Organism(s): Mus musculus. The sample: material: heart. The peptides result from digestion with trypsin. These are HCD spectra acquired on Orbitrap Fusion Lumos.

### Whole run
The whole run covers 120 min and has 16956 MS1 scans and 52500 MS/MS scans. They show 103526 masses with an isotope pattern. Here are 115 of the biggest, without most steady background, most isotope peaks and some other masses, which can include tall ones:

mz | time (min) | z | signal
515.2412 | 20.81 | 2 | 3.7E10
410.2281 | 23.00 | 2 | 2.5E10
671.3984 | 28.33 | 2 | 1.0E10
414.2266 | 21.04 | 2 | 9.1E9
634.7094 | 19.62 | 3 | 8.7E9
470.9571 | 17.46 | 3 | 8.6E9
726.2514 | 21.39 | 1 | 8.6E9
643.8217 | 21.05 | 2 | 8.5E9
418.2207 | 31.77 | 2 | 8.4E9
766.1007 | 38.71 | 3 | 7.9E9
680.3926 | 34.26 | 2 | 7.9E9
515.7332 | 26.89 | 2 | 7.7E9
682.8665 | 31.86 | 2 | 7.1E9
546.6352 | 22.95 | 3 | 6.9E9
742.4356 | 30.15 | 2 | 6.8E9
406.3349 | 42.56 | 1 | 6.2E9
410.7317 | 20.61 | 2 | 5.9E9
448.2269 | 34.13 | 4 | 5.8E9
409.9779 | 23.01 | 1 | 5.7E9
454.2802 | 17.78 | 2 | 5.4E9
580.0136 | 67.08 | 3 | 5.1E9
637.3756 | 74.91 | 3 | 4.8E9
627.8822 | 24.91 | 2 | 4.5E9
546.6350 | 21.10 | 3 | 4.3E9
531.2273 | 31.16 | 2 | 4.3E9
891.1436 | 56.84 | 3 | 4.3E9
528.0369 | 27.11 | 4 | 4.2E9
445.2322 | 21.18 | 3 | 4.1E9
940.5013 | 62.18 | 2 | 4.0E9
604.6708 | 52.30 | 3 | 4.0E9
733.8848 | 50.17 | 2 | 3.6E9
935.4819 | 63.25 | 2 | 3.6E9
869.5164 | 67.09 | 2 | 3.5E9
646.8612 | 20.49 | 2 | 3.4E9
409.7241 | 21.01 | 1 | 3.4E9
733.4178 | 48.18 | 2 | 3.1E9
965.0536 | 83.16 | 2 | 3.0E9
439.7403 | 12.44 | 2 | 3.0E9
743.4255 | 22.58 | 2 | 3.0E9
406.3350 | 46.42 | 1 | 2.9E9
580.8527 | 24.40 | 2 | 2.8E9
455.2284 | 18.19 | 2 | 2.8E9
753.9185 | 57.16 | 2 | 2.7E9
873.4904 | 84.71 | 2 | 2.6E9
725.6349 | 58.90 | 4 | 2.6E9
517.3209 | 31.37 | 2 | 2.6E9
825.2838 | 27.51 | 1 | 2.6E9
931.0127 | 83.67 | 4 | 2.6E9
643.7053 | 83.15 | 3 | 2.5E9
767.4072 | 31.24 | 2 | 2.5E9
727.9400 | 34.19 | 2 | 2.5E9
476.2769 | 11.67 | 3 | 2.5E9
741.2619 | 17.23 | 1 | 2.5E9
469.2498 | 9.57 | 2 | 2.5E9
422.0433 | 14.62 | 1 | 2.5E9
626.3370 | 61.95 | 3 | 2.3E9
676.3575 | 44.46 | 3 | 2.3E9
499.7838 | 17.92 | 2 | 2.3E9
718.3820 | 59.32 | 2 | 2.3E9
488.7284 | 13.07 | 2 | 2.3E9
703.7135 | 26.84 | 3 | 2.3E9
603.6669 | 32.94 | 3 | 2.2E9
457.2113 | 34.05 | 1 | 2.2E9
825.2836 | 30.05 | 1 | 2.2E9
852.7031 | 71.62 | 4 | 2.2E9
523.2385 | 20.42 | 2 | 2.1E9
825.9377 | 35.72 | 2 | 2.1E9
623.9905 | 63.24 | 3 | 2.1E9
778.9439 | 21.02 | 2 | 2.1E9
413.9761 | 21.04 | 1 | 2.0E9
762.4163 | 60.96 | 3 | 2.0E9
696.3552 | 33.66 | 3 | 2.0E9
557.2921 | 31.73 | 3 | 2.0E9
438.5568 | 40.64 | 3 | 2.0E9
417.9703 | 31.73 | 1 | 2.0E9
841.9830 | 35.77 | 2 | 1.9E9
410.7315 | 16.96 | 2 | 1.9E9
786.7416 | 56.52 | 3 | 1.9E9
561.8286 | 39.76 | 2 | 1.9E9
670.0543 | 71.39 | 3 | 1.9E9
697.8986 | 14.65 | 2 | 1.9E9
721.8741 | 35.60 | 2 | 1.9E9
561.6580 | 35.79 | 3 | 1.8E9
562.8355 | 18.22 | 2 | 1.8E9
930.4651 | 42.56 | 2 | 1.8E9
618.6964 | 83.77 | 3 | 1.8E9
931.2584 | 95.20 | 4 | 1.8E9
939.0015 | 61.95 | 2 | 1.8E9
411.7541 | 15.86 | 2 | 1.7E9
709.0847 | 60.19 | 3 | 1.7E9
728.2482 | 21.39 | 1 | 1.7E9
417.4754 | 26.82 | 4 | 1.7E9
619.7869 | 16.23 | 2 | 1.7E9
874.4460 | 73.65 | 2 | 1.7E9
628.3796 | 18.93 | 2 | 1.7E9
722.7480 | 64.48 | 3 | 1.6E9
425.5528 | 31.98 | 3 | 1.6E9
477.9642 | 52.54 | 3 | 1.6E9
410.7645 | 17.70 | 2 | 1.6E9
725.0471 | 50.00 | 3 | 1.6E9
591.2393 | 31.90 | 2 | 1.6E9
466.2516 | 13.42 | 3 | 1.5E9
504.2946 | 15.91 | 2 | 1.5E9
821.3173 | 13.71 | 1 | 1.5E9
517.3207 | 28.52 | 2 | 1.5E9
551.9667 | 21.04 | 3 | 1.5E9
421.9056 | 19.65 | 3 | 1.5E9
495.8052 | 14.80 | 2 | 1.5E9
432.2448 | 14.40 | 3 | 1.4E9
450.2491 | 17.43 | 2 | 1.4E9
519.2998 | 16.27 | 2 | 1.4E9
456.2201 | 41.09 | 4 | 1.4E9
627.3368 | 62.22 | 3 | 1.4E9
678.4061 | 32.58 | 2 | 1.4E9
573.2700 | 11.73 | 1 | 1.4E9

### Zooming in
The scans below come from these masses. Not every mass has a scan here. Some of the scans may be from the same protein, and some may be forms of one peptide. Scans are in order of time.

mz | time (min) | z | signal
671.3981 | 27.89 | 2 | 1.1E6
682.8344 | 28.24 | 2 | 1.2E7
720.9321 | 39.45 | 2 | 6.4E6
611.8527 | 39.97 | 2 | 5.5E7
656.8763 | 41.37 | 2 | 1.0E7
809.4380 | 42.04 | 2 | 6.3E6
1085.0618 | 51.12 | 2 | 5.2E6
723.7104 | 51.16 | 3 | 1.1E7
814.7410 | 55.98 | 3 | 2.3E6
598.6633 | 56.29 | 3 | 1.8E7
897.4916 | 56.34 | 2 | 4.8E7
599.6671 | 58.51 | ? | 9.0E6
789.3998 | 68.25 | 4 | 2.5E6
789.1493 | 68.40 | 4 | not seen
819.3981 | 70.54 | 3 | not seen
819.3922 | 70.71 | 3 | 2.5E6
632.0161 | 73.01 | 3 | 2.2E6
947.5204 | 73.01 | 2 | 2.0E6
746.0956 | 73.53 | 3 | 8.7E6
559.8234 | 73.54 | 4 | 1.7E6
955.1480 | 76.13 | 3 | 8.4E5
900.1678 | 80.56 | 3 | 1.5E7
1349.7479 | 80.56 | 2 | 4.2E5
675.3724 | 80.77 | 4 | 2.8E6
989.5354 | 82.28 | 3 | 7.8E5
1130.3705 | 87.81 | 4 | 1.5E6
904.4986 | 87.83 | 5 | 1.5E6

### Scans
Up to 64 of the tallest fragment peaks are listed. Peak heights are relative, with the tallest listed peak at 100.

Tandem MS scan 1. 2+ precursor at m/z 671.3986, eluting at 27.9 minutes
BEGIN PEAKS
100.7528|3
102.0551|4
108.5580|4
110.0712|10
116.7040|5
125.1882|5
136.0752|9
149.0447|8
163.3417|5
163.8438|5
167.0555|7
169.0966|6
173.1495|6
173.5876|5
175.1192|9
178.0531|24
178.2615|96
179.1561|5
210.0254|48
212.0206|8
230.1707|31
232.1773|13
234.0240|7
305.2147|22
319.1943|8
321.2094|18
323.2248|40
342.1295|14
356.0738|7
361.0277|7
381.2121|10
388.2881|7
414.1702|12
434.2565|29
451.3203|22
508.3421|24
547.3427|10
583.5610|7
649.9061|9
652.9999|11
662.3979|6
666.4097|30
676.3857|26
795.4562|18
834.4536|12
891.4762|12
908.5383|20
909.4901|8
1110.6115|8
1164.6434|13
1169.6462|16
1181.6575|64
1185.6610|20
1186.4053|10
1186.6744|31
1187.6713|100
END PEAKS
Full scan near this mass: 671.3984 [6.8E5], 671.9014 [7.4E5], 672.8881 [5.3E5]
Peptide candidates:
* (+304.21)-ELEGTGK(+304.21) (firm)
Protein: Titin (Ttn, A2ASS6)
Peak identities: 102.0551 -> immonium E | 305.2147 -> cleaved tag | 434.2565 -> b1 | 451.3203 -> y1 | 508.3421 -> y2 | 547.3427 -> b2 | 662.3979 -> precursor-H2O^2+ | 666.4097 -> y4 | 676.3857 -> b3 | 795.4562 -> y5 | 834.4536 -> b5 | 891.4762 -> b6 | 908.5383 -> y6

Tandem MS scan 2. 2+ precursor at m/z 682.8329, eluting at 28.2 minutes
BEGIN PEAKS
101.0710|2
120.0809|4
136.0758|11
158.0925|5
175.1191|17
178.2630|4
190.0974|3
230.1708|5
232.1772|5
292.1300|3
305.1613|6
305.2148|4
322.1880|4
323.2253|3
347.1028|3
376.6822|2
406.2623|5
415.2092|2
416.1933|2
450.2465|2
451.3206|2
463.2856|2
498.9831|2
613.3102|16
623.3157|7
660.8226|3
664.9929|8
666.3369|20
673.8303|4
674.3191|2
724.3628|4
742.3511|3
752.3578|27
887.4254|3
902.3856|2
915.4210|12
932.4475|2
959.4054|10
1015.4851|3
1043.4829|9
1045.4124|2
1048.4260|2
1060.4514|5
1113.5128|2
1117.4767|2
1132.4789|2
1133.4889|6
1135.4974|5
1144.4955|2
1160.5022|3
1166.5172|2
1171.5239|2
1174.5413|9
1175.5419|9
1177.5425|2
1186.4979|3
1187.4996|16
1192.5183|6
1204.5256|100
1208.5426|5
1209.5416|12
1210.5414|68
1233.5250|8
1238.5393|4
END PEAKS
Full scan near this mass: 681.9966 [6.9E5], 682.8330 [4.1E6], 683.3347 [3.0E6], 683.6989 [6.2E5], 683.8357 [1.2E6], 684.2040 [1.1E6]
Peptide candidates:
* (+304.21)-TGC(+57.02)EYQFR (firm)
Protein: Titin (Ttn, A2ASS6)
Peak identities: 101.0710 -> immonium Q | 120.0809 -> immonium F | 136.0758 -> immonium Y | 158.0925 -> y1-NH3 | 175.1191 -> y1 | 305.1613 -> y2-NH3 | 305.2148 -> cleaved tag | 322.1880 -> y2 | 347.1028 -> internal GC(+57.02)E | 406.2623 -> b1 | 450.2465 -> y3 | 463.2856 -> b2 | 613.3102 -> y4 | 623.3157 -> b3 | 673.8303 -> precursor-H2O^2+ | 674.3191 -> precursor-NH3^2+ | 724.3628 -> a4 | 742.3511 -> y5 | 752.3578 -> b4 | 887.4254 -> a5 | 902.3856 -> y6 | 915.4210 -> b5 | 959.4054 -> y7 | 1015.4851 -> a6 | 1043.4829 -> b6

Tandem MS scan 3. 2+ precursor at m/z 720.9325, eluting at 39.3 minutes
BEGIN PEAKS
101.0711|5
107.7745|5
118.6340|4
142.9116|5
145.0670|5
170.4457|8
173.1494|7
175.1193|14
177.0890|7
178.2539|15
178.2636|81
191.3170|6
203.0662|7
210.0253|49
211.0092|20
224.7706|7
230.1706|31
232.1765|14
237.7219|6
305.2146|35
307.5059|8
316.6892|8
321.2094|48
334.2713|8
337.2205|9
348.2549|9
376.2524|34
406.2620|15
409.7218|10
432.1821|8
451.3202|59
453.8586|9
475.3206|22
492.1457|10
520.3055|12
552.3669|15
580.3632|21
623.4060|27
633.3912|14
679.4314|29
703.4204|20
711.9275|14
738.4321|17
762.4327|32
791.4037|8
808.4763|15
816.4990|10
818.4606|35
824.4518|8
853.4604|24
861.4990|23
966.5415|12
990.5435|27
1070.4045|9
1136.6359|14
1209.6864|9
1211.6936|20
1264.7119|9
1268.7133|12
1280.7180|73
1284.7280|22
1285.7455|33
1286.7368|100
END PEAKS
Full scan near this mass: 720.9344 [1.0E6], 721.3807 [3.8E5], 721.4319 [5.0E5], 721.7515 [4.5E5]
Peptide candidates:
* (+304.21)-TNLEVEK(+304.21) (firm)
Protein: Titin (Ttn, A2ASS6)
Peak identities: 305.2146 -> cleaved tag | 406.2620 -> b1 | 451.3202 -> y1 | 520.3055 -> b2 | 580.3632 -> y2 | 633.3912 -> b3 | 679.4314 -> y3 | 711.9275 -> precursor-H2O^2+ | 762.4327 -> b4 | 808.4763 -> y4 | 861.4990 -> b5 | 990.5435 -> b6

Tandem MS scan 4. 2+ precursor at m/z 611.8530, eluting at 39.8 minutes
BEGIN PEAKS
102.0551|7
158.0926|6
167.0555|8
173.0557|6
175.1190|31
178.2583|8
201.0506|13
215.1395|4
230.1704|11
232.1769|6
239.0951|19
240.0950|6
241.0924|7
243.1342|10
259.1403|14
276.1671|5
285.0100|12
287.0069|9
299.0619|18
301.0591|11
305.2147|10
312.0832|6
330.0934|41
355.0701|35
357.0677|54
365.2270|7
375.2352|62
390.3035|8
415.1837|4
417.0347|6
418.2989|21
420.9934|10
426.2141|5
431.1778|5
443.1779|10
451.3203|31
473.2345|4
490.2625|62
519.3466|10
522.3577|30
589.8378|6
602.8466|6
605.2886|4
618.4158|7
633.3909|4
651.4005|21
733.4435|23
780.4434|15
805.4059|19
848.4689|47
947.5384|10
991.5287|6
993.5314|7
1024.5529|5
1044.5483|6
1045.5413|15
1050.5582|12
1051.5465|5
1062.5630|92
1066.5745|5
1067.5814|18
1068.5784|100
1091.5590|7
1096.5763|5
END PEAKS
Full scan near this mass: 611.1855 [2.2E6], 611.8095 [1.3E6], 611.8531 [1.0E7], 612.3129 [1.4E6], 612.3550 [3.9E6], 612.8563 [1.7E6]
Peptide candidates:
* (+304.21)-ITVDDVTR (firm)
Protein: Titin (Ttn, A2ASS6)
Peak identities: 158.0926 -> y1-NH3 | 175.1190 -> y1 | 259.1403 -> y2-NH3 | 276.1671 -> y2 | 305.2147 -> cleaved tag | 375.2352 -> y3 | 390.3035 -> a1 | 418.2989 -> b1 | 431.1778 -> internal TVDD | 473.2345 -> y4-NH3 | 490.2625 -> y4 | 519.3466 -> b2 | 602.8466 -> precursor-H2O^2+ | 605.2886 -> y5 | 618.4158 -> b3 | 733.4435 -> b4 | 805.4059 -> y7 | 848.4689 -> b5 | 947.5384 -> b6

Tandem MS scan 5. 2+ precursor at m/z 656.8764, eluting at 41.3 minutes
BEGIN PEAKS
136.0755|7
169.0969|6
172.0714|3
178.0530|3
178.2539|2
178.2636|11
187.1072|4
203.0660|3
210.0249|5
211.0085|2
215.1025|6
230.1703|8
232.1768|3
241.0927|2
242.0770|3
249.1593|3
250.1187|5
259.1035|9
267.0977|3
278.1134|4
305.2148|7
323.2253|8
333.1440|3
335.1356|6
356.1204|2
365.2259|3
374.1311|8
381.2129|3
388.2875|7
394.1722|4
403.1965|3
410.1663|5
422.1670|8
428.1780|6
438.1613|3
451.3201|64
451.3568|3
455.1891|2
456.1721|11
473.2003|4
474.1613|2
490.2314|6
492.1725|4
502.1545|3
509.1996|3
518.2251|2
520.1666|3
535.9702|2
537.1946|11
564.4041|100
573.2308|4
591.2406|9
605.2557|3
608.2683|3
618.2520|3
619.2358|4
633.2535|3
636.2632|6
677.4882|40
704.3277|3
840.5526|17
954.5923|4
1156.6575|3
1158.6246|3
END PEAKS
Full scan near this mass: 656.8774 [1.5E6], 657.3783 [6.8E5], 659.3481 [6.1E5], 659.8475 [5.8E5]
Peptide candidates:
* VDSGNYILK(+304.21) (firm)
Protein: Titin (Ttn, A2ASS6)
Peak identities: 136.0755 -> immonium Y | 172.0714 -> internal GN | 187.1072 -> a2 | 203.0660 -> internal DS | 215.1025 -> b2 | 241.0927 -> internal SGN-H2O | 250.1187 -> internal NY-CO | 259.1035 -> internal SGN | 278.1134 -> internal NY | 305.2148 -> cleaved tag | 335.1356 -> internal GNY | 374.1311 -> internal DSGN | 422.1670 -> internal SGNY | 451.3201 -> y1 | 455.1891 -> b5-H2O | 456.1721 -> b5-NH3 | 473.2003 -> b5 | 564.4041 -> y2 | 608.2683 -> a6 | 618.2520 -> b6-H2O | 619.2358 -> b6-NH3 | 636.2632 -> b6 | 677.4882 -> y3 | 840.5526 -> y4 | 954.5923 -> y5

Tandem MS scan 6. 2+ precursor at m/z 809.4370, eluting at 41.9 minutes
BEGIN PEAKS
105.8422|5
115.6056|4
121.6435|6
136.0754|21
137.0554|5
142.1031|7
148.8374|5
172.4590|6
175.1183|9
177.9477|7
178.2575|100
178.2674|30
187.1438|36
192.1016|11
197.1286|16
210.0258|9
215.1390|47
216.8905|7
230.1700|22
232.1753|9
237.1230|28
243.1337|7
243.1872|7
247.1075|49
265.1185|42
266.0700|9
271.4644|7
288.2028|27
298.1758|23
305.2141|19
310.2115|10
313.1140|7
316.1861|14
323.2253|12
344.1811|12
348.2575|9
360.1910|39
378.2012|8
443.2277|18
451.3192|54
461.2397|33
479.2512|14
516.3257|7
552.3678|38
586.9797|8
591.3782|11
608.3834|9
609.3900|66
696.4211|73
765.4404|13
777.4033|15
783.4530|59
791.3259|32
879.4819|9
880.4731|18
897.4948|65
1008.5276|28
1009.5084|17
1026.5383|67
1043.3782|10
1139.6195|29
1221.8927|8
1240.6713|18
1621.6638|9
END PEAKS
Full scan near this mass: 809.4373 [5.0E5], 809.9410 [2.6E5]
Peptide candidates:
* YTLTLENSSGTK(+304.21) (firm)
Protein: Titin (Ttn, A2ASS6)
Peak identities: 136.0754 -> immonium Y | 187.1438 -> internal TL-CO | 197.1286 -> internal TL-H2O | 215.1390 -> internal TL | 237.1230 -> a2 | 243.1337 -> internal LE | 247.1075 -> b2-H2O | 265.1185 -> b2 | 298.1758 -> internal TLT-H2O | 305.2141 -> cleaved tag | 316.1861 -> internal TLT | 344.1811 -> internal TLE | 360.1910 -> b3-H2O | 378.2012 -> b3 | 451.3192 -> y1 | 461.2397 -> b4-H2O | 479.2512 -> b4 | 552.3678 -> y2 | 591.3782 -> y3-H2O | 609.3900 -> y3 | 696.4211 -> y4 | 765.4404 -> y5-H2O | 783.4530 -> y5 | 879.4819 -> y6-H2O | 880.4731 -> y6-NH3 | 897.4948 -> y6 | 1008.5276 -> y7-H2O | 1009.5084 -> y7-NH3 | 1026.5383 -> y7 | 1139.6195 -> y8 | 1240.6713 -> y9

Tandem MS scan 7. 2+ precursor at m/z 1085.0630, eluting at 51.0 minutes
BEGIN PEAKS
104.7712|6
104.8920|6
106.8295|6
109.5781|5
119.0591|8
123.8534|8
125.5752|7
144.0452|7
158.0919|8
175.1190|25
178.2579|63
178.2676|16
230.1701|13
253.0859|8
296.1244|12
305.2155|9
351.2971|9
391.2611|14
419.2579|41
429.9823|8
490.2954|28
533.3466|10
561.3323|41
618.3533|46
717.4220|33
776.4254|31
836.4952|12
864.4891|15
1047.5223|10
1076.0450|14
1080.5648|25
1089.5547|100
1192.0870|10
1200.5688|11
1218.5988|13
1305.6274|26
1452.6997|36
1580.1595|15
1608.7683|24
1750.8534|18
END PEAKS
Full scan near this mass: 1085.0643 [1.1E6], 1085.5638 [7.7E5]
Peptide candidates:
* (+304.21)-NAAGVFSEPSESTGAITAR (firm)
Protein: Titin (Ttn, A2ASS6)
Peak identities: 158.0919 -> y1-NH3 | 175.1190 -> y1 | 305.2155 -> cleaved tag | 391.2611 -> a1 | 419.2579 -> b1 | 490.2954 -> b2 | 561.3323 -> b3 | 618.3533 -> b4 | 717.4220 -> b5 | 776.4254 -> y8 | 836.4952 -> a6 | 864.4891 -> b6 | 1076.0450 -> precursor-H2O^2+ | 1080.5648 -> b8 | 1089.5547 -> y11 | 1218.5988 -> y12 | 1305.6274 -> y13 | 1452.6997 -> y14 | 1750.8534 -> y18

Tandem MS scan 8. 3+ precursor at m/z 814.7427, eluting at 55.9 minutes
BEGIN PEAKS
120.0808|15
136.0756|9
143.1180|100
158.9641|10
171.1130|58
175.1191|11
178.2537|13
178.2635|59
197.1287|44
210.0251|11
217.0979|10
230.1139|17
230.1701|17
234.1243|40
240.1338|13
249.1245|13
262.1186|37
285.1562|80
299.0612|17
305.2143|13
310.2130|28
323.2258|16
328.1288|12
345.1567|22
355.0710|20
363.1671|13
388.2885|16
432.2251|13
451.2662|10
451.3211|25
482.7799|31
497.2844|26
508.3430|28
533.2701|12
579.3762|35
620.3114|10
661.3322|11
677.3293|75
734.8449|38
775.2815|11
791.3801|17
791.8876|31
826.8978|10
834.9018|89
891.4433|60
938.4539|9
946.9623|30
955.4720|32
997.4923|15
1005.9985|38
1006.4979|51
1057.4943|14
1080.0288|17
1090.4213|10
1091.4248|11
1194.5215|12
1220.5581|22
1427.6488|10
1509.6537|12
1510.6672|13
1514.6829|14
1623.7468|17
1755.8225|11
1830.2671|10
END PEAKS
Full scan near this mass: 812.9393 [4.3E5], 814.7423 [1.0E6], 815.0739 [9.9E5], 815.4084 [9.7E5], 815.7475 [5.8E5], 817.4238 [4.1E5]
Peptide candidates:
* GINFTQLSIDNC(+57.02)DRNDAGK(+304.21) (firm)
Protein: Titin (Ttn, A2ASS6)
Peak identities: 120.0808 -> immonium F | 143.1180 -> a2 | 171.1130 -> b2 | 230.1139 -> internal TQ | 234.1243 -> internal NF-CO | 249.1245 -> internal FT | 262.1186 -> internal NF | 285.1562 -> b3 | 305.2143 -> cleaved tag | 345.1567 -> internal NFT-H2O | 363.1671 -> internal NFT | 432.2251 -> b4 | 451.3211 -> y1 | 482.7799 -> y6^2+ | 508.3430 -> y2 | 533.2701 -> b5 | 579.3762 -> y3 | 620.3114 -> y8^2+ | 661.3322 -> b6 | 677.3293 -> y9^2+ | 734.8449 -> y10^2+ | 791.3801 -> y11^2+ | 791.8876 -> y11^2+ iso1 | 834.9018 -> y12^2+ | 891.4433 -> y13^2+ | 946.9623 -> y14-NH3^2+ | 955.4720 -> y14^2+ | 997.4923 -> y15-NH3^2+ | 1005.9985 -> y15^2+ | 1006.4979 -> y15^2+ iso1

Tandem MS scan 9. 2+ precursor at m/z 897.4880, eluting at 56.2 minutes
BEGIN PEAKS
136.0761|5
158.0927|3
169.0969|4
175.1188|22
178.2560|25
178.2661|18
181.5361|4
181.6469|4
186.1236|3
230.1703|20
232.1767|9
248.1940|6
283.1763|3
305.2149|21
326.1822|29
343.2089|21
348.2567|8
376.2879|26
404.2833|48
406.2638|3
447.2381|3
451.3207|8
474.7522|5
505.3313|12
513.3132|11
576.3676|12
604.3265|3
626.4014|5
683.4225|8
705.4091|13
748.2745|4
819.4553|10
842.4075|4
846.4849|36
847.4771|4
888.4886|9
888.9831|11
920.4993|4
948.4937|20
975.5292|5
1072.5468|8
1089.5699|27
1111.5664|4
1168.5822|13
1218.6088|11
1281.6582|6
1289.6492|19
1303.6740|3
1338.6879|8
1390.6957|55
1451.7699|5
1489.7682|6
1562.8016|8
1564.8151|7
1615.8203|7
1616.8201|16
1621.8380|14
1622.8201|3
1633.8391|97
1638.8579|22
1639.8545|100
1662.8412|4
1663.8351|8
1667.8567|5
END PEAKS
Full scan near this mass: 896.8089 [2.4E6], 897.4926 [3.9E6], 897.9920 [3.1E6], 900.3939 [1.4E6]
Peptide candidates:
* (+304.21)-VTAENEYGIGLPAR (firm)
Protein: Titin (Ttn, A2ASS6)
Peak identities: 136.0761 -> immonium Y | 158.0927 -> y1-NH3 | 169.0969 -> internal PA | 175.1188 -> y1 | 305.2149 -> cleaved tag | 326.1822 -> y3-NH3 | 343.2089 -> y3 | 376.2879 -> a1 | 404.2833 -> b1 | 505.3313 -> b2 | 513.3132 -> y5 | 576.3676 -> b3 | 626.4014 -> y6 | 683.4225 -> y7 | 705.4091 -> b4 | 819.4553 -> b5 | 846.4849 -> y8 | 888.4886 -> precursor-H2O^2+ | 888.9831 -> precursor-NH3^2+ | 920.4993 -> a6 | 948.4937 -> b6 | 975.5292 -> y9 | 1072.5468 -> y10-NH3 | 1089.5699 -> y10 | 1111.5664 -> b7 | 1168.5822 -> b8 | 1218.6088 -> y11 | 1281.6582 -> b9 | 1289.6492 -> y12 | 1338.6879 -> b10 | 1390.6957 -> y13 | 1451.7699 -> b11

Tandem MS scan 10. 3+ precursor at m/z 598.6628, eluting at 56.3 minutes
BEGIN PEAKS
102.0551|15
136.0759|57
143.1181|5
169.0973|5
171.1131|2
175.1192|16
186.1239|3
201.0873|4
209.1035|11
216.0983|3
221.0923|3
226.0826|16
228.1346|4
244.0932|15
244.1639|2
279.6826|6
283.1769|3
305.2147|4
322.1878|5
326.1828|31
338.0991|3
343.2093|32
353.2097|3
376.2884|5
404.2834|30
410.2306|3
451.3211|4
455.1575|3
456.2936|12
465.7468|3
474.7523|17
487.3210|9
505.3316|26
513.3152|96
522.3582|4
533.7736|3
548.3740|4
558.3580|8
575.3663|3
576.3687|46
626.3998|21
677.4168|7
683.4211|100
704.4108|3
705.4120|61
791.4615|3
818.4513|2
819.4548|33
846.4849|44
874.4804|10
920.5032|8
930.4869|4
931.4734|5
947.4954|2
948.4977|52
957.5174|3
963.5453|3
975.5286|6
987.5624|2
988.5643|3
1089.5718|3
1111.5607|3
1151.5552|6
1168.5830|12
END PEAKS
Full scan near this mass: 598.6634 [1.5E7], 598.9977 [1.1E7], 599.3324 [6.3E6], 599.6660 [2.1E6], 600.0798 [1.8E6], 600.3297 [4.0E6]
The same neutral mass as scan 9, at another charge and at about the same time. Shared peaks include scan 9's y1, y3, y5, y6, y7, y8, y9 and y10.
Peptide candidates:
* (+304.21)-VTAENEYGIGLPAR (firm)
Protein: Titin (Ttn, A2ASS6)
Peak identities: 102.0551 -> immonium E | 136.0759 -> immonium Y | 143.1181 -> internal GI-CO | 169.0973 -> internal PA | 171.1131 -> internal GI | 175.1192 -> y1 | 201.0873 -> internal AE | 216.0983 -> internal EN-CO | 221.0923 -> internal YG | 226.0826 -> internal EN-H2O | 228.1346 -> internal GIG | 244.0932 -> internal EN | 305.2147 -> cleaved tag | 326.1828 -> y3-NH3 | 343.2093 -> y3 | 376.2884 -> a1 | 404.2834 -> b1 | 456.2936 -> y4 | 487.3210 -> b2-H2O | 505.3316 -> b2 | 513.3152 -> y5 | 548.3740 -> a3 | 558.3580 -> b3-H2O | 576.3687 -> b3 | 626.3998 -> y6 | 677.4168 -> a4 | 683.4211 -> y7 | 705.4120 -> b4 | 791.4615 -> a5 | 819.4548 -> b5 | 846.4849 -> y8 | 920.5032 -> a6 | 930.4869 -> b6-H2O | 931.4734 -> b6-NH3 | 948.4977 -> b6 | 957.5174 -> y9-H2O | 975.5286 -> y9 | 1089.5718 -> y10 | 1111.5607 -> b7 | 1151.5552 -> b8-NH3 | 1168.5830 -> b8

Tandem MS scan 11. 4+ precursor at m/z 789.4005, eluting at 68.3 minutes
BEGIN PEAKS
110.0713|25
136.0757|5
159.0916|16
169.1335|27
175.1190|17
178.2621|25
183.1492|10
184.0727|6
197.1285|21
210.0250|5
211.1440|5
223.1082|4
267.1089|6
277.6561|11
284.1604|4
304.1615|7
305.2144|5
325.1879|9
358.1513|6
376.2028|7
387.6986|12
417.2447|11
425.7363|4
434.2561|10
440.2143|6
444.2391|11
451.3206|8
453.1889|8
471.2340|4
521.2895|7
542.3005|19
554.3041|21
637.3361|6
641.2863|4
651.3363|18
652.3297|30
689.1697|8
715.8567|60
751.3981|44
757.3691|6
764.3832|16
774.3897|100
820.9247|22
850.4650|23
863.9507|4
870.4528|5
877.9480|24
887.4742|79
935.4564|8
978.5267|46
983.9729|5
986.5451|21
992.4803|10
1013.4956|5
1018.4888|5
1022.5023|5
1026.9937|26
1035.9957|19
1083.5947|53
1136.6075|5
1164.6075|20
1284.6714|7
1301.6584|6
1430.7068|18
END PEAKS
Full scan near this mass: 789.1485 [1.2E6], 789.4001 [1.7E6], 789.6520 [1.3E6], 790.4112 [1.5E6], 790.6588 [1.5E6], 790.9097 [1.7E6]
Peptide candidates:
* (+304.21)-ESMVVQWHEPINN(+0.98)GGSPVIGYHLER via the M+1 peak (good)
Protein: Titin (Ttn, A2ASS6)
Peak identities: 110.0713 -> immonium H | 136.0757 -> immonium Y | 159.0916 -> immonium W | 169.1335 -> internal PV-CO | 175.1190 -> y1 | 183.1492 -> internal PI-CO | 197.1285 -> internal PV | 211.1440 -> internal PI | 267.1089 -> internal HE | 277.6561 -> y4^2+ | 284.1604 -> internal SPV | 304.1615 -> y2 | 305.2144 -> cleaved tag | 325.1879 -> internal PIN | 358.1513 -> internal GYH | 387.6986 -> y6^2+ | 417.2447 -> y3 | 434.2561 -> b1 | 440.2143 -> internal PINN(+0.98) | 444.2391 -> y7^2+ | 453.1889 -> internal WHE | 471.2340 -> internal IGYH | 521.2895 -> b2 | 542.3005 -> y9^2+ | 554.3041 -> y4 | 651.3363 -> b8^2+ | 652.3297 -> b3 | 715.8567 -> b9^2+ | 751.3981 -> b4 | 757.3691 -> y14^2+ | 764.3832 -> b10^2+ | 774.3897 -> y6 | 820.9247 -> b11^2+ | 850.4650 -> b5 | 870.4528 -> y7-NH3 | 877.9480 -> b12^2+ | 887.4742 -> y7 | 935.4564 -> b13^2+ | 978.5267 -> b6 | 983.9729 -> b15-NH3^2+ | 986.5451 -> y8 | 992.4803 -> b15^2+ | 1026.9937 -> b16-H2O^2+ | 1035.9957 -> b16^2+ | 1083.5947 -> y9 | 1136.6075 -> a7 | 1164.6075 -> b7 | 1284.6714 -> y12 | 1301.6584 -> b8 | 1430.7068 -> b9

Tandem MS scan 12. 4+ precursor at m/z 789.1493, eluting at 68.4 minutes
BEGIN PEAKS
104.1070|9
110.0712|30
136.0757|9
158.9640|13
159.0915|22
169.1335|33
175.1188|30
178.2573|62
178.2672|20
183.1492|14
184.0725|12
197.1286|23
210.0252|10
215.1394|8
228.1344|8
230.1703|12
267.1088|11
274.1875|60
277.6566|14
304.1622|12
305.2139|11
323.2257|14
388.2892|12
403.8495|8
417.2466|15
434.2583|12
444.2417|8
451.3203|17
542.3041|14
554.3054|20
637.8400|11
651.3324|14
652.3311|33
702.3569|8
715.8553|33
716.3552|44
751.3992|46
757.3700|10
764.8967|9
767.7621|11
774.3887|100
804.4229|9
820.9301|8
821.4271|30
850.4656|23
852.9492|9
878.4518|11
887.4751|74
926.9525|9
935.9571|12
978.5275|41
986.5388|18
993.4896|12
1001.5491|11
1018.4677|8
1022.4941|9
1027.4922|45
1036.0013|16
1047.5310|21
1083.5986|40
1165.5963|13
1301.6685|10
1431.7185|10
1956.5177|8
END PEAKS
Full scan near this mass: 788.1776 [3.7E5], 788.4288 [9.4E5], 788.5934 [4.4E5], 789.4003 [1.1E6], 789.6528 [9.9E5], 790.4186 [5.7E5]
Peptide candidates:
* (+304.21)-ESMVVQWHEPINN(+0.98)GGSPVIGYHLER (fair)
* (+304.21)-ESMVVQWHEPIN(+0.98)NGGSPVIGYHLER (speculative)
Protein: Titin (Ttn, A2ASS6)
Peak identities for the first candidate: 110.0712 -> immonium H | 136.0757 -> immonium Y | 159.0915 -> immonium W | 169.1335 -> internal PV-CO | 175.1188 -> y1 | 197.1286 -> internal PV | 228.1344 -> internal VQ | 267.1088 -> internal HE | 277.6566 -> y4^2+ | 304.1622 -> y2 | 305.2139 -> cleaved tag | 417.2466 -> y3 | 434.2583 -> b1 | 444.2417 -> y7^2+ | 542.3041 -> y9^2+ | 554.3054 -> y4 | 651.3324 -> b8^2+ | 652.3311 -> b3 | 715.8553 -> b9^2+ | 716.3552 -> b9^2+ iso1 | 751.3992 -> b4 | 757.3700 -> y14^2+ | 774.3887 -> y6 | 820.9301 -> b11^2+ | 850.4656 -> b5 | 887.4751 -> y7 | 978.5275 -> b6 | 986.5388 -> y8 | 1027.4922 -> b16-NH3^2+ | 1036.0013 -> b16^2+ | 1083.5986 -> y9 | 1301.6685 -> b8

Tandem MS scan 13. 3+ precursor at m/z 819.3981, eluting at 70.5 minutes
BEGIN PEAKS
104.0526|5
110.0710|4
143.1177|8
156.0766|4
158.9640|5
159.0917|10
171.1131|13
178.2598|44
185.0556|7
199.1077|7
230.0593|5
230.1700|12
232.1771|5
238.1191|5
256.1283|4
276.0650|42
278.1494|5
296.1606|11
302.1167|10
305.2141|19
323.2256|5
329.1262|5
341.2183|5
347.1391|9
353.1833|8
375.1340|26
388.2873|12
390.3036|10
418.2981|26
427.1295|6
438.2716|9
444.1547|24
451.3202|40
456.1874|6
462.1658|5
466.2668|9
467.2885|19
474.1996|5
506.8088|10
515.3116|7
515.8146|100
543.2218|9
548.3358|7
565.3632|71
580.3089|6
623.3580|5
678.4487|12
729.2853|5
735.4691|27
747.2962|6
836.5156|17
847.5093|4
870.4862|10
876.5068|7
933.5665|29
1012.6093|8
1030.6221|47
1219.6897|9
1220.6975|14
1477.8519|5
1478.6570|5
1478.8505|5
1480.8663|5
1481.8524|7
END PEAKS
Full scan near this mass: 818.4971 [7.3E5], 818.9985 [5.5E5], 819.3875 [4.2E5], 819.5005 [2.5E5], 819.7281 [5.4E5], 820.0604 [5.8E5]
Peptide candidates:
* C(+57.02)DVSVGEWTMC(+57.02)TPPTGINK(+304.21) (good)
Protein: Titin (Ttn, A2ASS6)
Peak identities: 104.0526 -> immonium M | 143.1177 -> internal GI-CO | 159.0917 -> immonium W | 171.1131 -> internal GI | 199.1077 -> internal TP | 238.1191 -> internal PTG-H2O | 256.1283 -> internal PTG | 276.0650 -> b2 | 278.1494 -> internal TPP-H2O | 296.1606 -> internal TPP | 305.2141 -> cleaved tag | 347.1391 -> a3 | 353.1833 -> internal PPTG | 375.1340 -> b3 | 444.1547 -> b4-H2O | 451.3202 -> y1 | 462.1658 -> b4 | 466.2668 -> internal PPTGI | 467.2885 -> y6^2+ | 474.1996 -> internal GEWT | 506.8088 -> y7-H2O^2+ | 515.8146 -> y7^2+ | 543.2218 -> b5-H2O | 548.3358 -> y2-NH3 | 565.3632 -> y2 | 580.3089 -> internal PPTGIN | 678.4487 -> y3 | 729.2853 -> b7-H2O | 735.4691 -> y4 | 747.2962 -> b7 | 836.5156 -> y5 | 933.5665 -> y6 | 1012.6093 -> y7-H2O | 1030.6221 -> y7

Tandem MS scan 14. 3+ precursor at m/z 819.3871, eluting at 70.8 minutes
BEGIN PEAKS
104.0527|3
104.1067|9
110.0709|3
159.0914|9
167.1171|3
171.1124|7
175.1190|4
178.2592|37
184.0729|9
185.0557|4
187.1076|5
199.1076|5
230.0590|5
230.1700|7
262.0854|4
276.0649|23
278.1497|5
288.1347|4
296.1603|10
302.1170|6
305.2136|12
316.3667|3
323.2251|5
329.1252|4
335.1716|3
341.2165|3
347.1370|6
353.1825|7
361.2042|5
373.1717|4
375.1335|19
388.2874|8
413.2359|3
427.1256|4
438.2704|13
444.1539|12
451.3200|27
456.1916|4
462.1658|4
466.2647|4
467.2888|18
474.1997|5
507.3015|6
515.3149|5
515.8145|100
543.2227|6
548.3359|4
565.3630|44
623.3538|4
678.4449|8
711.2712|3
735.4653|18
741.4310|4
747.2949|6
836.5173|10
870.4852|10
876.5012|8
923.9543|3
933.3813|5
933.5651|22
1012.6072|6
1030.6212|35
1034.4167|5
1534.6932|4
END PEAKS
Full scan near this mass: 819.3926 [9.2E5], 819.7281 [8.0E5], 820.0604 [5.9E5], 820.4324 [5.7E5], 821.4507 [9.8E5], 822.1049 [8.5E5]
Same precursor as scan 13 and at about the same time. The peaks in common include that scan's y2, y3, y4, y5, y6, y6^2+, y7 and y7^2+.
Peptide candidates:
* C(+57.02)DVSVGEWTMC(+57.02)TPPTGINK(+304.21) (good)
Protein: Titin (Ttn, A2ASS6)
Peak identities: 104.0527 -> immonium M | 159.0914 -> immonium W | 171.1124 -> internal GI | 187.1076 -> internal VS | 199.1076 -> internal TP | 262.0854 -> internal C(+57.02)T | 276.0649 -> b2 | 278.1497 -> internal TPP-H2O | 288.1347 -> internal WT | 296.1603 -> internal TPP | 305.2136 -> cleaved tag | 347.1370 -> a3 | 353.1825 -> internal PPTG | 373.1717 -> internal SVGE | 375.1335 -> b3 | 444.1539 -> b4-H2O | 451.3200 -> y1 | 456.1916 -> internal C(+57.02)TPP | 462.1658 -> b4 | 466.2647 -> internal PPTGI | 467.2888 -> y6^2+ | 474.1997 -> internal GEWT | 507.3015 -> y7-NH3^2+ | 515.8145 -> y7^2+ | 543.2227 -> b5-H2O | 548.3359 -> y2-NH3 | 565.3630 -> y2 | 678.4449 -> y3 | 735.4653 -> y4 | 747.2949 -> b7 | 836.5173 -> y5 | 933.3813 -> b8 | 933.5651 -> y6 | 1012.6072 -> y7-H2O | 1030.6212 -> y7 | 1034.4167 -> b9

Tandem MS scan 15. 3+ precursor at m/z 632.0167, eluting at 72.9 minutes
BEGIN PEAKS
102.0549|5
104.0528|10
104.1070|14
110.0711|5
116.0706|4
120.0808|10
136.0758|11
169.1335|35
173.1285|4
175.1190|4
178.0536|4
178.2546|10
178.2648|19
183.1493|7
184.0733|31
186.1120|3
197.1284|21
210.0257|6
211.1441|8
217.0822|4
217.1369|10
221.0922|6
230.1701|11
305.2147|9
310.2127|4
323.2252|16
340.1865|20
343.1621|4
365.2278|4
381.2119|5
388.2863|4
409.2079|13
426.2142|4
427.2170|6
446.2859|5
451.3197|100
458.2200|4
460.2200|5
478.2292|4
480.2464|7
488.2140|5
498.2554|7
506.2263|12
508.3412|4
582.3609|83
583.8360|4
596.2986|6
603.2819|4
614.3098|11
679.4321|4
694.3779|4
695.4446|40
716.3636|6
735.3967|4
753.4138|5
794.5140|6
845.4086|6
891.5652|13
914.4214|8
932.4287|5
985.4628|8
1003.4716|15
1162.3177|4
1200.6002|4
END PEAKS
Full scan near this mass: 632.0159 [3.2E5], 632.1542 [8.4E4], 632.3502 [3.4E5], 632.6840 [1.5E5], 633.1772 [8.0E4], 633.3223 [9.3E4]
Peptide candidates:
* YGVGEPLESAPVLMK(+304.21) (firm)
Protein: Titin (Ttn, A2ASS6)
Peak identities: 102.0549 -> immonium E | 104.0528 -> immonium M | 136.0758 -> immonium Y | 169.1335 -> internal PV-CO | 183.1493 -> internal PL-CO | 197.1284 -> internal PV | 211.1441 -> internal PL | 217.0822 -> internal ES | 221.0922 -> b2 | 305.2147 -> cleaved tag | 310.2127 -> internal PVL | 340.1865 -> internal EPL | 343.1621 -> internal GVGE | 427.2170 -> internal PLES | 446.2859 -> y5^2+ | 451.3197 -> y1 | 478.2292 -> a5 | 488.2140 -> b5-H2O | 498.2554 -> internal PLESA | 506.2263 -> b5 | 582.3609 -> y2 | 603.2819 -> b6 | 695.4446 -> y3 | 716.3636 -> b7 | 794.5140 -> y4 | 845.4086 -> b8 | 891.5652 -> y5 | 914.4214 -> b9-H2O | 932.4287 -> b9 | 985.4628 -> b10-H2O | 1003.4716 -> b10

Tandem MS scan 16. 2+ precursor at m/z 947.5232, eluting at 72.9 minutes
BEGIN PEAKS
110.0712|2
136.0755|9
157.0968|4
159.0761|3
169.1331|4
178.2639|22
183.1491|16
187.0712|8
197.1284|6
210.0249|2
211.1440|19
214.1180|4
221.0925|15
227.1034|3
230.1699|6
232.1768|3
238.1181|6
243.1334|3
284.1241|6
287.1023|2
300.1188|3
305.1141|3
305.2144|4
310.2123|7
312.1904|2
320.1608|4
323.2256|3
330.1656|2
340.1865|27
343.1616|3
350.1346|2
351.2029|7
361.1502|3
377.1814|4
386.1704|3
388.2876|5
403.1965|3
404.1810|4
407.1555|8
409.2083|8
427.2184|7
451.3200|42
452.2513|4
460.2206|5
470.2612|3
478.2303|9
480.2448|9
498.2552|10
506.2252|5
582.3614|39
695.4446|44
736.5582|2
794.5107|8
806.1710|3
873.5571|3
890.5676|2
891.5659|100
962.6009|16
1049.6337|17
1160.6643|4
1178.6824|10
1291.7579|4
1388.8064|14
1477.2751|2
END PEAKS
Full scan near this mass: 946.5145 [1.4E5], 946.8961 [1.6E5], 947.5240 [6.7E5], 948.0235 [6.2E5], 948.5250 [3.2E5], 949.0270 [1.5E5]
The same neutral mass as scan 15, in a different charge state and at about the same time. The peaks in common include scan 15's b2, b5, y1, y2, y3, y4 and y5.
Peptide candidates:
* YGVGEPLESAPVLMK(+304.21) (firm)
Protein: Titin (Ttn, A2ASS6)
Peak identities: 136.0755 -> immonium Y | 157.0968 -> internal GV | 159.0761 -> internal SA | 169.1331 -> internal PV-CO | 183.1491 -> internal PL-CO | 187.0712 -> internal GE | 197.1284 -> internal PV | 211.1440 -> internal PL | 214.1180 -> internal GVG | 221.0925 -> b2 | 227.1034 -> internal EP | 243.1334 -> internal LE | 284.1241 -> internal GEP | 305.2144 -> cleaved tag | 310.2123 -> internal PVL | 320.1608 -> b3 | 330.1656 -> internal LES | 340.1865 -> internal EPL | 343.1616 -> internal GVGE | 377.1814 -> b4 | 427.2184 -> internal PLES | 451.3200 -> y1 | 478.2303 -> a5 | 498.2552 -> internal PLESA | 506.2252 -> b5 | 582.3614 -> y2 | 695.4446 -> y3 | 794.5107 -> y4 | 891.5659 -> y5 | 962.6009 -> y6 | 1049.6337 -> y7 | 1160.6643 -> y8-H2O | 1178.6824 -> y8 | 1291.7579 -> y9 | 1388.8064 -> y10

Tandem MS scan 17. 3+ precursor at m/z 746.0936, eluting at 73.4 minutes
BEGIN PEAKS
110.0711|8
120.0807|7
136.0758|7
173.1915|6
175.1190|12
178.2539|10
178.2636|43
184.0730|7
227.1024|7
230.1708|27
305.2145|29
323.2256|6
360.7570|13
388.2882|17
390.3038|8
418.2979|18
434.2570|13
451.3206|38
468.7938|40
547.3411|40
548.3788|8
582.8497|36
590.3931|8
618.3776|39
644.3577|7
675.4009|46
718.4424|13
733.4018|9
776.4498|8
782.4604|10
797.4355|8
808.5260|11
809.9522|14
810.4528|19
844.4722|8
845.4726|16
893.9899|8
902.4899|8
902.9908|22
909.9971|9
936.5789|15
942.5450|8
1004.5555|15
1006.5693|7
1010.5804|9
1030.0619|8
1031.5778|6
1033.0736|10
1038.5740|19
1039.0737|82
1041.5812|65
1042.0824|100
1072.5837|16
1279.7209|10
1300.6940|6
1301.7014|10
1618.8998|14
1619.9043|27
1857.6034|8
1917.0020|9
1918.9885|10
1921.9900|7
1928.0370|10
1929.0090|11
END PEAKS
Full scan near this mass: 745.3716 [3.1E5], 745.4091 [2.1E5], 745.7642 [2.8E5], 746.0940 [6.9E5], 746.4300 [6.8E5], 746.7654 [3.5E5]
Peptide candidates:
* (+304.21)-LEAPELDLDSELRK(+304.21) (firm)
Protein: Titin (Ttn, A2ASS6)
Peak identities: 305.2145 -> cleaved tag | 360.7570 -> y3^2+ | 390.3038 -> a1 | 418.2979 -> b1 | 451.3206 -> y1 | 468.7938 -> y5^2+ | 547.3411 -> b2 | 582.8497 -> y7^2+ | 618.3776 -> b3 | 809.9522 -> y11^2+ | 810.4528 -> y11^2+ iso1 | 844.4722 -> b5 | 845.4726 -> y12^2+ | 909.9971 -> y13^2+ | 936.5789 -> y5 | 1072.5837 -> b7 | 1279.7209 -> y8 | 1300.6940 -> b9 | 1618.8998 -> y11 | 1619.9043 -> y11 iso1

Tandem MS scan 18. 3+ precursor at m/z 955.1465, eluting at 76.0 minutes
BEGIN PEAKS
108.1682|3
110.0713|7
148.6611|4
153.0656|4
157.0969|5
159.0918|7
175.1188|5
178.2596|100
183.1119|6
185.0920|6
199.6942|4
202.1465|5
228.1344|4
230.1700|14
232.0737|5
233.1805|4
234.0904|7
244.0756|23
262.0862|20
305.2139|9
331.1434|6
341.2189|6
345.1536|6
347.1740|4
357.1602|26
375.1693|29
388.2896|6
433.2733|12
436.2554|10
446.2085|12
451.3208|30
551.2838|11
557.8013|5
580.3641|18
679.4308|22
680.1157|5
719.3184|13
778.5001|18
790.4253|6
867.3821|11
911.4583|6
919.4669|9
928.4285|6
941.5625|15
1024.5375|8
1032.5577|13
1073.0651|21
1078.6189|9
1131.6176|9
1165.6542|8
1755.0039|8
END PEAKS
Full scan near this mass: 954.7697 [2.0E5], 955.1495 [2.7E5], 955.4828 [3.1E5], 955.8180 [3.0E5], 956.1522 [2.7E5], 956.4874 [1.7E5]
Peptide candidates:
* C(+57.02)TLAWSPPLQDGGSDISHYVVEK(+304.21) (firm)
Protein: Titin (Ttn, A2ASS6)
Peak identities: 110.0713 -> immonium H | 157.0969 -> internal SP-CO | 159.0918 -> immonium W | 185.0920 -> internal SP | 234.0904 -> a2 | 244.0756 -> b2-H2O | 262.0862 -> b2 | 305.2139 -> cleaved tag | 345.1536 -> internal AWS | 347.1740 -> a3 | 357.1602 -> b3-H2O | 375.1693 -> b3 | 436.2554 -> internal PPLQ | 446.2085 -> b4 | 451.3208 -> y1 | 551.2838 -> internal PPLQD | 580.3641 -> y2 | 679.4308 -> y3 | 719.3184 -> b6 | 778.5001 -> y4 | 919.4669 -> y14^2+ | 941.5625 -> y5 | 1024.5375 -> y16^2+ | 1073.0651 -> y17^2+ | 1078.6189 -> y6 | 1165.6542 -> y7

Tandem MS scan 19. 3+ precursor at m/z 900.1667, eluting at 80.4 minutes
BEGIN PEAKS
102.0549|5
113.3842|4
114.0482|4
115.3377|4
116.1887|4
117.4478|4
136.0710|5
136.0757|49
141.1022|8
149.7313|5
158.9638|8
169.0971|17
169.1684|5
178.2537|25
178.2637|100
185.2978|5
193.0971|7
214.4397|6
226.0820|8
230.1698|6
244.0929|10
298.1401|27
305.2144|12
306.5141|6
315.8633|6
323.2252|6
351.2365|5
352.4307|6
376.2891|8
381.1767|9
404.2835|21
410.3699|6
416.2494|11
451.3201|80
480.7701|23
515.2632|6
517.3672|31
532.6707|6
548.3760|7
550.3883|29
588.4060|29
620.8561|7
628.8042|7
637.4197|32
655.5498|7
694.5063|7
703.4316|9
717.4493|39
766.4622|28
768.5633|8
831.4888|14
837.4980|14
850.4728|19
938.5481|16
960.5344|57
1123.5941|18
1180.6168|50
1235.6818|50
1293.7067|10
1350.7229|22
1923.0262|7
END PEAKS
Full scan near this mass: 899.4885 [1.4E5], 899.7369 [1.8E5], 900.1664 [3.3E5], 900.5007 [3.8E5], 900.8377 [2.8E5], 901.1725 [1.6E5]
Peptide candidates:
* (+304.21)-VLAENEYGIGLPAETAESVK(+304.21) (firm)
Protein: Titin (Ttn, A2ASS6)
Peak identities: 102.0549 -> immonium E | 136.0757 -> immonium Y | 141.1022 -> internal PA-CO | 169.0971 -> internal PA | 226.0820 -> internal EN-H2O | 244.0929 -> internal EN | 298.1401 -> internal PAE | 305.2144 -> cleaved tag | 376.2891 -> a1 | 404.2835 -> b1 | 451.3201 -> y1 | 517.3672 -> b2 | 550.3883 -> y2 | 588.4060 -> b3 | 637.4197 -> y3 | 717.4493 -> b4 | 766.4622 -> y4 | 831.4888 -> b5 | 837.4980 -> y5 | 938.5481 -> y6 | 960.5344 -> b6 | 1123.5941 -> b7 | 1180.6168 -> b8 | 1235.6818 -> y9 | 1293.7067 -> b9 | 1350.7229 -> b10

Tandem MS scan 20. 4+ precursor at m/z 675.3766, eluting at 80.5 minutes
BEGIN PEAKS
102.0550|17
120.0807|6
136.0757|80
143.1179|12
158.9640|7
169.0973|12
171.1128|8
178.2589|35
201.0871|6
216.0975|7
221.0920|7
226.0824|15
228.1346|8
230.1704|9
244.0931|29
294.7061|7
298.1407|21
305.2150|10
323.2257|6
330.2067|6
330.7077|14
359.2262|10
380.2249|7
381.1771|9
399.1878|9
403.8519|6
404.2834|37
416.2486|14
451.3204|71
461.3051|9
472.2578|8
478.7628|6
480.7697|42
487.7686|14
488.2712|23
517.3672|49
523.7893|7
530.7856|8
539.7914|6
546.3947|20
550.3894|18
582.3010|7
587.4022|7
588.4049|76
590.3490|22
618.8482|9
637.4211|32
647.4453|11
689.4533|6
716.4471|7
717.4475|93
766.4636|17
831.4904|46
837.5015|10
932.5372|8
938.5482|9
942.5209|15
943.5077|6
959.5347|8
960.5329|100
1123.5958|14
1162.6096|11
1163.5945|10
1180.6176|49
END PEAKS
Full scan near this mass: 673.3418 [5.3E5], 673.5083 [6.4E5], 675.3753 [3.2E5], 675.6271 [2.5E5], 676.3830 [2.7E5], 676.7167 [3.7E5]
Same neutral mass as scan 19, at another charge and at about the same time. Shared peaks include scan 19's b7, b8, y1, y2, y3, y4, y5 and y6.
Peptide candidates:
* (+304.21)-VLAENEYGIGLPAETAESVK(+304.21) (firm)
Protein: Titin (Ttn, A2ASS6)
Peak identities: 102.0550 -> immonium E | 136.0757 -> immonium Y | 143.1179 -> internal GI-CO | 169.0973 -> internal PA | 171.1128 -> internal GI | 201.0871 -> internal AE | 216.0975 -> internal EN-CO | 221.0920 -> internal YG | 226.0824 -> internal EN-H2O | 228.1346 -> internal GIG | 244.0931 -> internal EN | 298.1407 -> internal PAE | 305.2150 -> cleaved tag | 399.1878 -> internal PAET | 404.2834 -> b1 | 451.3204 -> y1 | 517.3672 -> b2 | 550.3894 -> y2 | 588.4049 -> b3 | 637.4211 -> y3 | 689.4533 -> a4 | 717.4475 -> b4 | 766.4636 -> y4 | 831.4904 -> b5 | 837.5015 -> y5 | 932.5372 -> a6 | 938.5482 -> y6 | 942.5209 -> b6-H2O | 943.5077 -> b6-NH3 | 960.5329 -> b6 | 1123.5958 -> b7 | 1162.6096 -> b8-H2O | 1163.5945 -> b8-NH3 | 1180.6176 -> b8

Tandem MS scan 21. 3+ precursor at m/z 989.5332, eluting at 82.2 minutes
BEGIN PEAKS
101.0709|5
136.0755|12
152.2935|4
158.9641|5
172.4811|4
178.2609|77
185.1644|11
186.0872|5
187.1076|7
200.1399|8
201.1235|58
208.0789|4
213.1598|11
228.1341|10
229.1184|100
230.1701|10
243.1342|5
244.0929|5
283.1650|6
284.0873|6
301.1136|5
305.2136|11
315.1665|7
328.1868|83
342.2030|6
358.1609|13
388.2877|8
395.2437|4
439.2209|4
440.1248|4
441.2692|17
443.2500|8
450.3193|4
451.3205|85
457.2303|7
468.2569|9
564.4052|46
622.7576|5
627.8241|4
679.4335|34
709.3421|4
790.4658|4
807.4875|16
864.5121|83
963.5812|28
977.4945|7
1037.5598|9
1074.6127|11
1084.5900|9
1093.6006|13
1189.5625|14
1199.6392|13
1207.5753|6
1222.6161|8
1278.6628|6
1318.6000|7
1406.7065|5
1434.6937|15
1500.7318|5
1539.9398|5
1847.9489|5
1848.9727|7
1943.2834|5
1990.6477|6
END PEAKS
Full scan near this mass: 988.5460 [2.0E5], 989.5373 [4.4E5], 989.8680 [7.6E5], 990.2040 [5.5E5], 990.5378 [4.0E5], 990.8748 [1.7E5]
Peptide candidates:
* DLVIEPDVRPAFSSYSVQVGQDLK(+304.21) (good)
Protein: Titin (Ttn, A2ASS6)
Peak identities: 101.0709 -> immonium Q | 136.0755 -> immonium Y | 185.1644 -> internal LV-CO | 186.0872 -> internal GQ | 187.1076 -> internal SV | 200.1399 -> internal VQ-CO | 201.1235 -> a2 | 213.1598 -> internal LV | 228.1341 -> internal VQ | 229.1184 -> b2 | 243.1342 -> internal IE | 244.0929 -> internal QD | 301.1136 -> internal GQD | 305.2136 -> cleaved tag | 315.1665 -> internal SVQ | 328.1868 -> b3 | 342.2030 -> internal VIE | 395.2437 -> y4-H2O^2+ | 441.2692 -> b4 | 451.3205 -> y1 | 468.2569 -> internal PDVR | 564.4052 -> y2 | 679.4335 -> y3 | 790.4658 -> y4-NH3 | 807.4875 -> y4 | 864.5121 -> y5 | 963.5812 -> y6 | 1037.5598 -> b9 | 1074.6127 -> y7-NH3 | 1084.5900 -> y17-NH3^2+

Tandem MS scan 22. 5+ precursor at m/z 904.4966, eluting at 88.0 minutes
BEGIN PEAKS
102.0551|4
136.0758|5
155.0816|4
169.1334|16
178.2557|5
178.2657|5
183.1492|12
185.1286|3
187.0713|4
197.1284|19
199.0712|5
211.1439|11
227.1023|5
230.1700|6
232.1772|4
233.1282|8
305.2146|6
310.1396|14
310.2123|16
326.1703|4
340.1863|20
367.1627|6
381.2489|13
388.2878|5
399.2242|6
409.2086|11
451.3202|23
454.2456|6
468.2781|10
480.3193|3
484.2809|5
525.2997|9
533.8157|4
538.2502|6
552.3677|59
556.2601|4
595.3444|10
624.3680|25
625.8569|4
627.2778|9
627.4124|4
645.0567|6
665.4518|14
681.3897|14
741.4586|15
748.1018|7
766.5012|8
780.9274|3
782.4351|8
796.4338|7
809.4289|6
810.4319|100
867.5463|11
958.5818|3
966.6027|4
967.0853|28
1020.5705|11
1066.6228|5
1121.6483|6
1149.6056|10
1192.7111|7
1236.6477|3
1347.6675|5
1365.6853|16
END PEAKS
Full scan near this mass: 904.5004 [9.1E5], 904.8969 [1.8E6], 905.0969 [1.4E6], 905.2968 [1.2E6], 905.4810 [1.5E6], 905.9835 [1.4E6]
Peptide candidates:
* (+304.21)-YGVGEPLESEPVLAVDPYGPPDPPK(+304.21)NPEVTTITK(+304.21) (firm)
Protein: Titin (Ttn, A2ASS6)
Peak identities: 102.0551 -> immonium E | 136.0758 -> immonium Y | 155.0816 -> internal GP | 169.1334 -> internal PV-CO | 183.1492 -> internal PL-CO | 185.1286 -> internal LA | 187.0713 -> internal GE | 197.1284 -> internal PV | 211.1439 -> internal PL | 227.1023 -> internal EP | 305.2146 -> cleaved tag | 310.1396 -> internal PPD | 310.2123 -> internal PVL | 326.1703 -> internal EPV | 340.1863 -> internal EPL | 367.1627 -> internal GPPD | 381.2489 -> internal PVLA | 399.2242 -> internal LAVD | 451.3202 -> y1 | 468.2781 -> b1 | 480.3193 -> internal PVLAV | 525.2997 -> b2 | 552.3677 -> y2 | 556.2601 -> internal PLESE | 595.3444 -> internal PVLAVD | 624.3680 -> b3 | 627.2778 -> internal PYGPPD | 627.4124 -> internal PPK(+304.21) | 645.0567 -> y12^3+ | 665.4518 -> y3 | 681.3897 -> b4 | 741.4586 -> internal PPK(+304.21)N | 748.1018 -> y15^3+ | 766.5012 -> y4 | 782.4351 -> a5 | 810.4319 -> b5 | 867.5463 -> y5 | 967.0853 -> y12^2+ | 1020.5705 -> b7 | 1121.6483 -> y15^2+ | 1149.6056 -> b8 | 1192.7111 -> y8 | 1236.6477 -> b9 | 1347.6675 -> b10-H2O | 1365.6853 -> b10

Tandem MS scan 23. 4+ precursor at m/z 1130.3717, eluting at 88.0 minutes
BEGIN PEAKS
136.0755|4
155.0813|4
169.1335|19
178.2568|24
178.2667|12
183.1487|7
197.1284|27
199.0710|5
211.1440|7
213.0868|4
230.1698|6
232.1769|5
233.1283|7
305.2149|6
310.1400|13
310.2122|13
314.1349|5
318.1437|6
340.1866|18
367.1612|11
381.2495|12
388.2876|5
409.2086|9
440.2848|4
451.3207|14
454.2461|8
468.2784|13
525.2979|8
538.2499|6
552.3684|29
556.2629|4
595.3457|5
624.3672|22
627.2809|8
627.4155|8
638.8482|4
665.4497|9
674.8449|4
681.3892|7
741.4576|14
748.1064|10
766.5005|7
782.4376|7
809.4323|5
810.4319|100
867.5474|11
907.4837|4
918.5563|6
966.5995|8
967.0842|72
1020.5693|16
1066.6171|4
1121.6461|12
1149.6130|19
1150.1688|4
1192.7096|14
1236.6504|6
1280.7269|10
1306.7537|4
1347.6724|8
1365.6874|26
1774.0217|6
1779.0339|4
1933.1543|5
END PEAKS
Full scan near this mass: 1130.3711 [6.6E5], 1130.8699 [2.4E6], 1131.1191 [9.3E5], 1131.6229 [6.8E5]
Same neutral mass as scan 22, at another charge and at about the same time. Shared peaks include that scan's y2, y3, y4, y5, y8, y12^2+, y15^2+ and y15^3+.
Peptide candidates:
* (+304.21)-YGVGEPLESEPVLAVDPYGPPDPPK(+304.21)NPEVTTITK(+304.21) (firm)
Protein: Titin (Ttn, A2ASS6)
Peak identities: 136.0755 -> immonium Y | 155.0813 -> internal GP | 169.1335 -> internal PV-CO | 183.1487 -> internal PL-CO | 197.1284 -> internal PV | 211.1440 -> internal PL | 213.0868 -> internal DP | 305.2149 -> cleaved tag | 310.1400 -> internal PPD | 310.2122 -> internal PVL | 314.1349 -> internal SEP | 318.1437 -> internal PYG | 340.1866 -> internal EPL | 367.1612 -> internal GPPD | 381.2495 -> internal PVLA | 440.2848 -> a1 | 451.3207 -> y1 | 468.2784 -> b1 | 525.2979 -> b2 | 552.3684 -> y2 | 556.2629 -> internal PLESE | 595.3457 -> internal PVLAVD | 624.3672 -> b3 | 627.2809 -> internal PYGPPD | 627.4155 -> internal PPK(+304.21) | 665.4497 -> y3 | 681.3892 -> b4 | 741.4576 -> internal PPK(+304.21)N | 748.1064 -> y15^3+ | 766.5005 -> y4 | 782.4376 -> a5 | 810.4319 -> b5 | 867.5474 -> y5 | 907.4837 -> b6 | 918.5563 -> y11^2+ | 967.0842 -> y12^2+ | 1020.5693 -> b7 | 1121.6461 -> y15^2+ | 1149.6130 -> b8 | 1150.1688 -> y16^2+ | 1192.7096 -> y8 | 1236.6504 -> b9 | 1306.7537 -> y9 | 1347.6724 -> b10-H2O | 1365.6874 -> b10 | 1933.1543 -> y12

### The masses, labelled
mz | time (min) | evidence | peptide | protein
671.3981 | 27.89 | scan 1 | (+304.21)-ELEGTGK(+304.21) | Ttn
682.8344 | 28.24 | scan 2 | (+304.21)-TGC(+57.02)EYQFR | Ttn
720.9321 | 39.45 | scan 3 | (+304.21)-TNLEVEK(+304.21) | Ttn
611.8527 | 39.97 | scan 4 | (+304.21)-ITVDDVTR | Ttn
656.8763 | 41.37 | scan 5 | VDSGNYILK(+304.21) | Ttn
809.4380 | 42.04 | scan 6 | YTLTLENSSGTK(+304.21) | Ttn
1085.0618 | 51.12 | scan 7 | (+304.21)-NAAGVFSEPSESTGAITAR | Ttn
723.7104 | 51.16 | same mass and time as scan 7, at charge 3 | (+304.21)-NAAGVFSEPSESTGAITAR | Ttn
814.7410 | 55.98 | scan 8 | GINFTQLSIDNC(+57.02)DRNDAGK(+304.21) | Ttn
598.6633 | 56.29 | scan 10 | (+304.21)-VTAENEYGIGLPAR | Ttn
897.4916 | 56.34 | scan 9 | (+304.21)-VTAENEYGIGLPAR | Ttn
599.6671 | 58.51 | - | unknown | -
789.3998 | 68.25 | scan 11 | (+304.21)-ESMVVQWHEPINN(+0.98)GGSPVIGYHLER via the M+1 peak | Ttn
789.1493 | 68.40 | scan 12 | (+304.21)-ESMVVQWHEPINN(+0.98)GGSPVIGYHLER (site uncertain) | Ttn
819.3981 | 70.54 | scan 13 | C(+57.02)DVSVGEWTMC(+57.02)TPPTGINK(+304.21) | Ttn
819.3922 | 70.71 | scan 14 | C(+57.02)DVSVGEWTMC(+57.02)TPPTGINK(+304.21) | Ttn
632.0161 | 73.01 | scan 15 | YGVGEPLESAPVLMK(+304.21) | Ttn
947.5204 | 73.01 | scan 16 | YGVGEPLESAPVLMK(+304.21) | Ttn
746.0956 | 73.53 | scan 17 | (+304.21)-LEAPELDLDSELRK(+304.21) | Ttn
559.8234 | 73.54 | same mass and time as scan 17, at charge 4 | (+304.21)-LEAPELDLDSELRK(+304.21) | Ttn
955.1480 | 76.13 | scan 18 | C(+57.02)TLAWSPPLQDGGSDISHYVVEK(+304.21) | Ttn
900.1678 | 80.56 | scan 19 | (+304.21)-VLAENEYGIGLPAETAESVK(+304.21) | Ttn
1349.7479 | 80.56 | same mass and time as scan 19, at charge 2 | (+304.21)-VLAENEYGIGLPAETAESVK(+304.21) | Ttn
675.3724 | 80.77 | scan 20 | (+304.21)-VLAENEYGIGLPAETAESVK(+304.21) | Ttn
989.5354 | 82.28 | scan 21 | DLVIEPDVRPAFSSYSVQVGQDLK(+304.21) | Ttn
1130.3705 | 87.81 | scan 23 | (+304.21)-YGVGEPLESEPVLAVDPYGPPDPPK(+304.21)NPEVTTITK(+304.21) | Ttn
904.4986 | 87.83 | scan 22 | (+304.21)-YGVGEPLESEPVLAVDPYGPPDPPK(+304.21)NPEVTTITK(+304.21) | Ttn

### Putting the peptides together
- Scans 1, 2, 3, 4, 5, 6, 7, 8, 9, 10, 11, 12, 13, 14, 15, 16, 17, 18, 19, 20, 21, 22 and 23: 17 peptides of Titin (Ttn, A2ASS6). These scans cover residues 23290-23296, 23424-23457, 23814-23833, 24096-24103, 24306-24324, 24398-24406, 24666-24691, 24800-24811, 24896-24909, 24926-24933, 25014-25037, 25226-25250, 25525-25547, 25588-25602, 25808-25821 and 25863-25881 of its 35213 residues.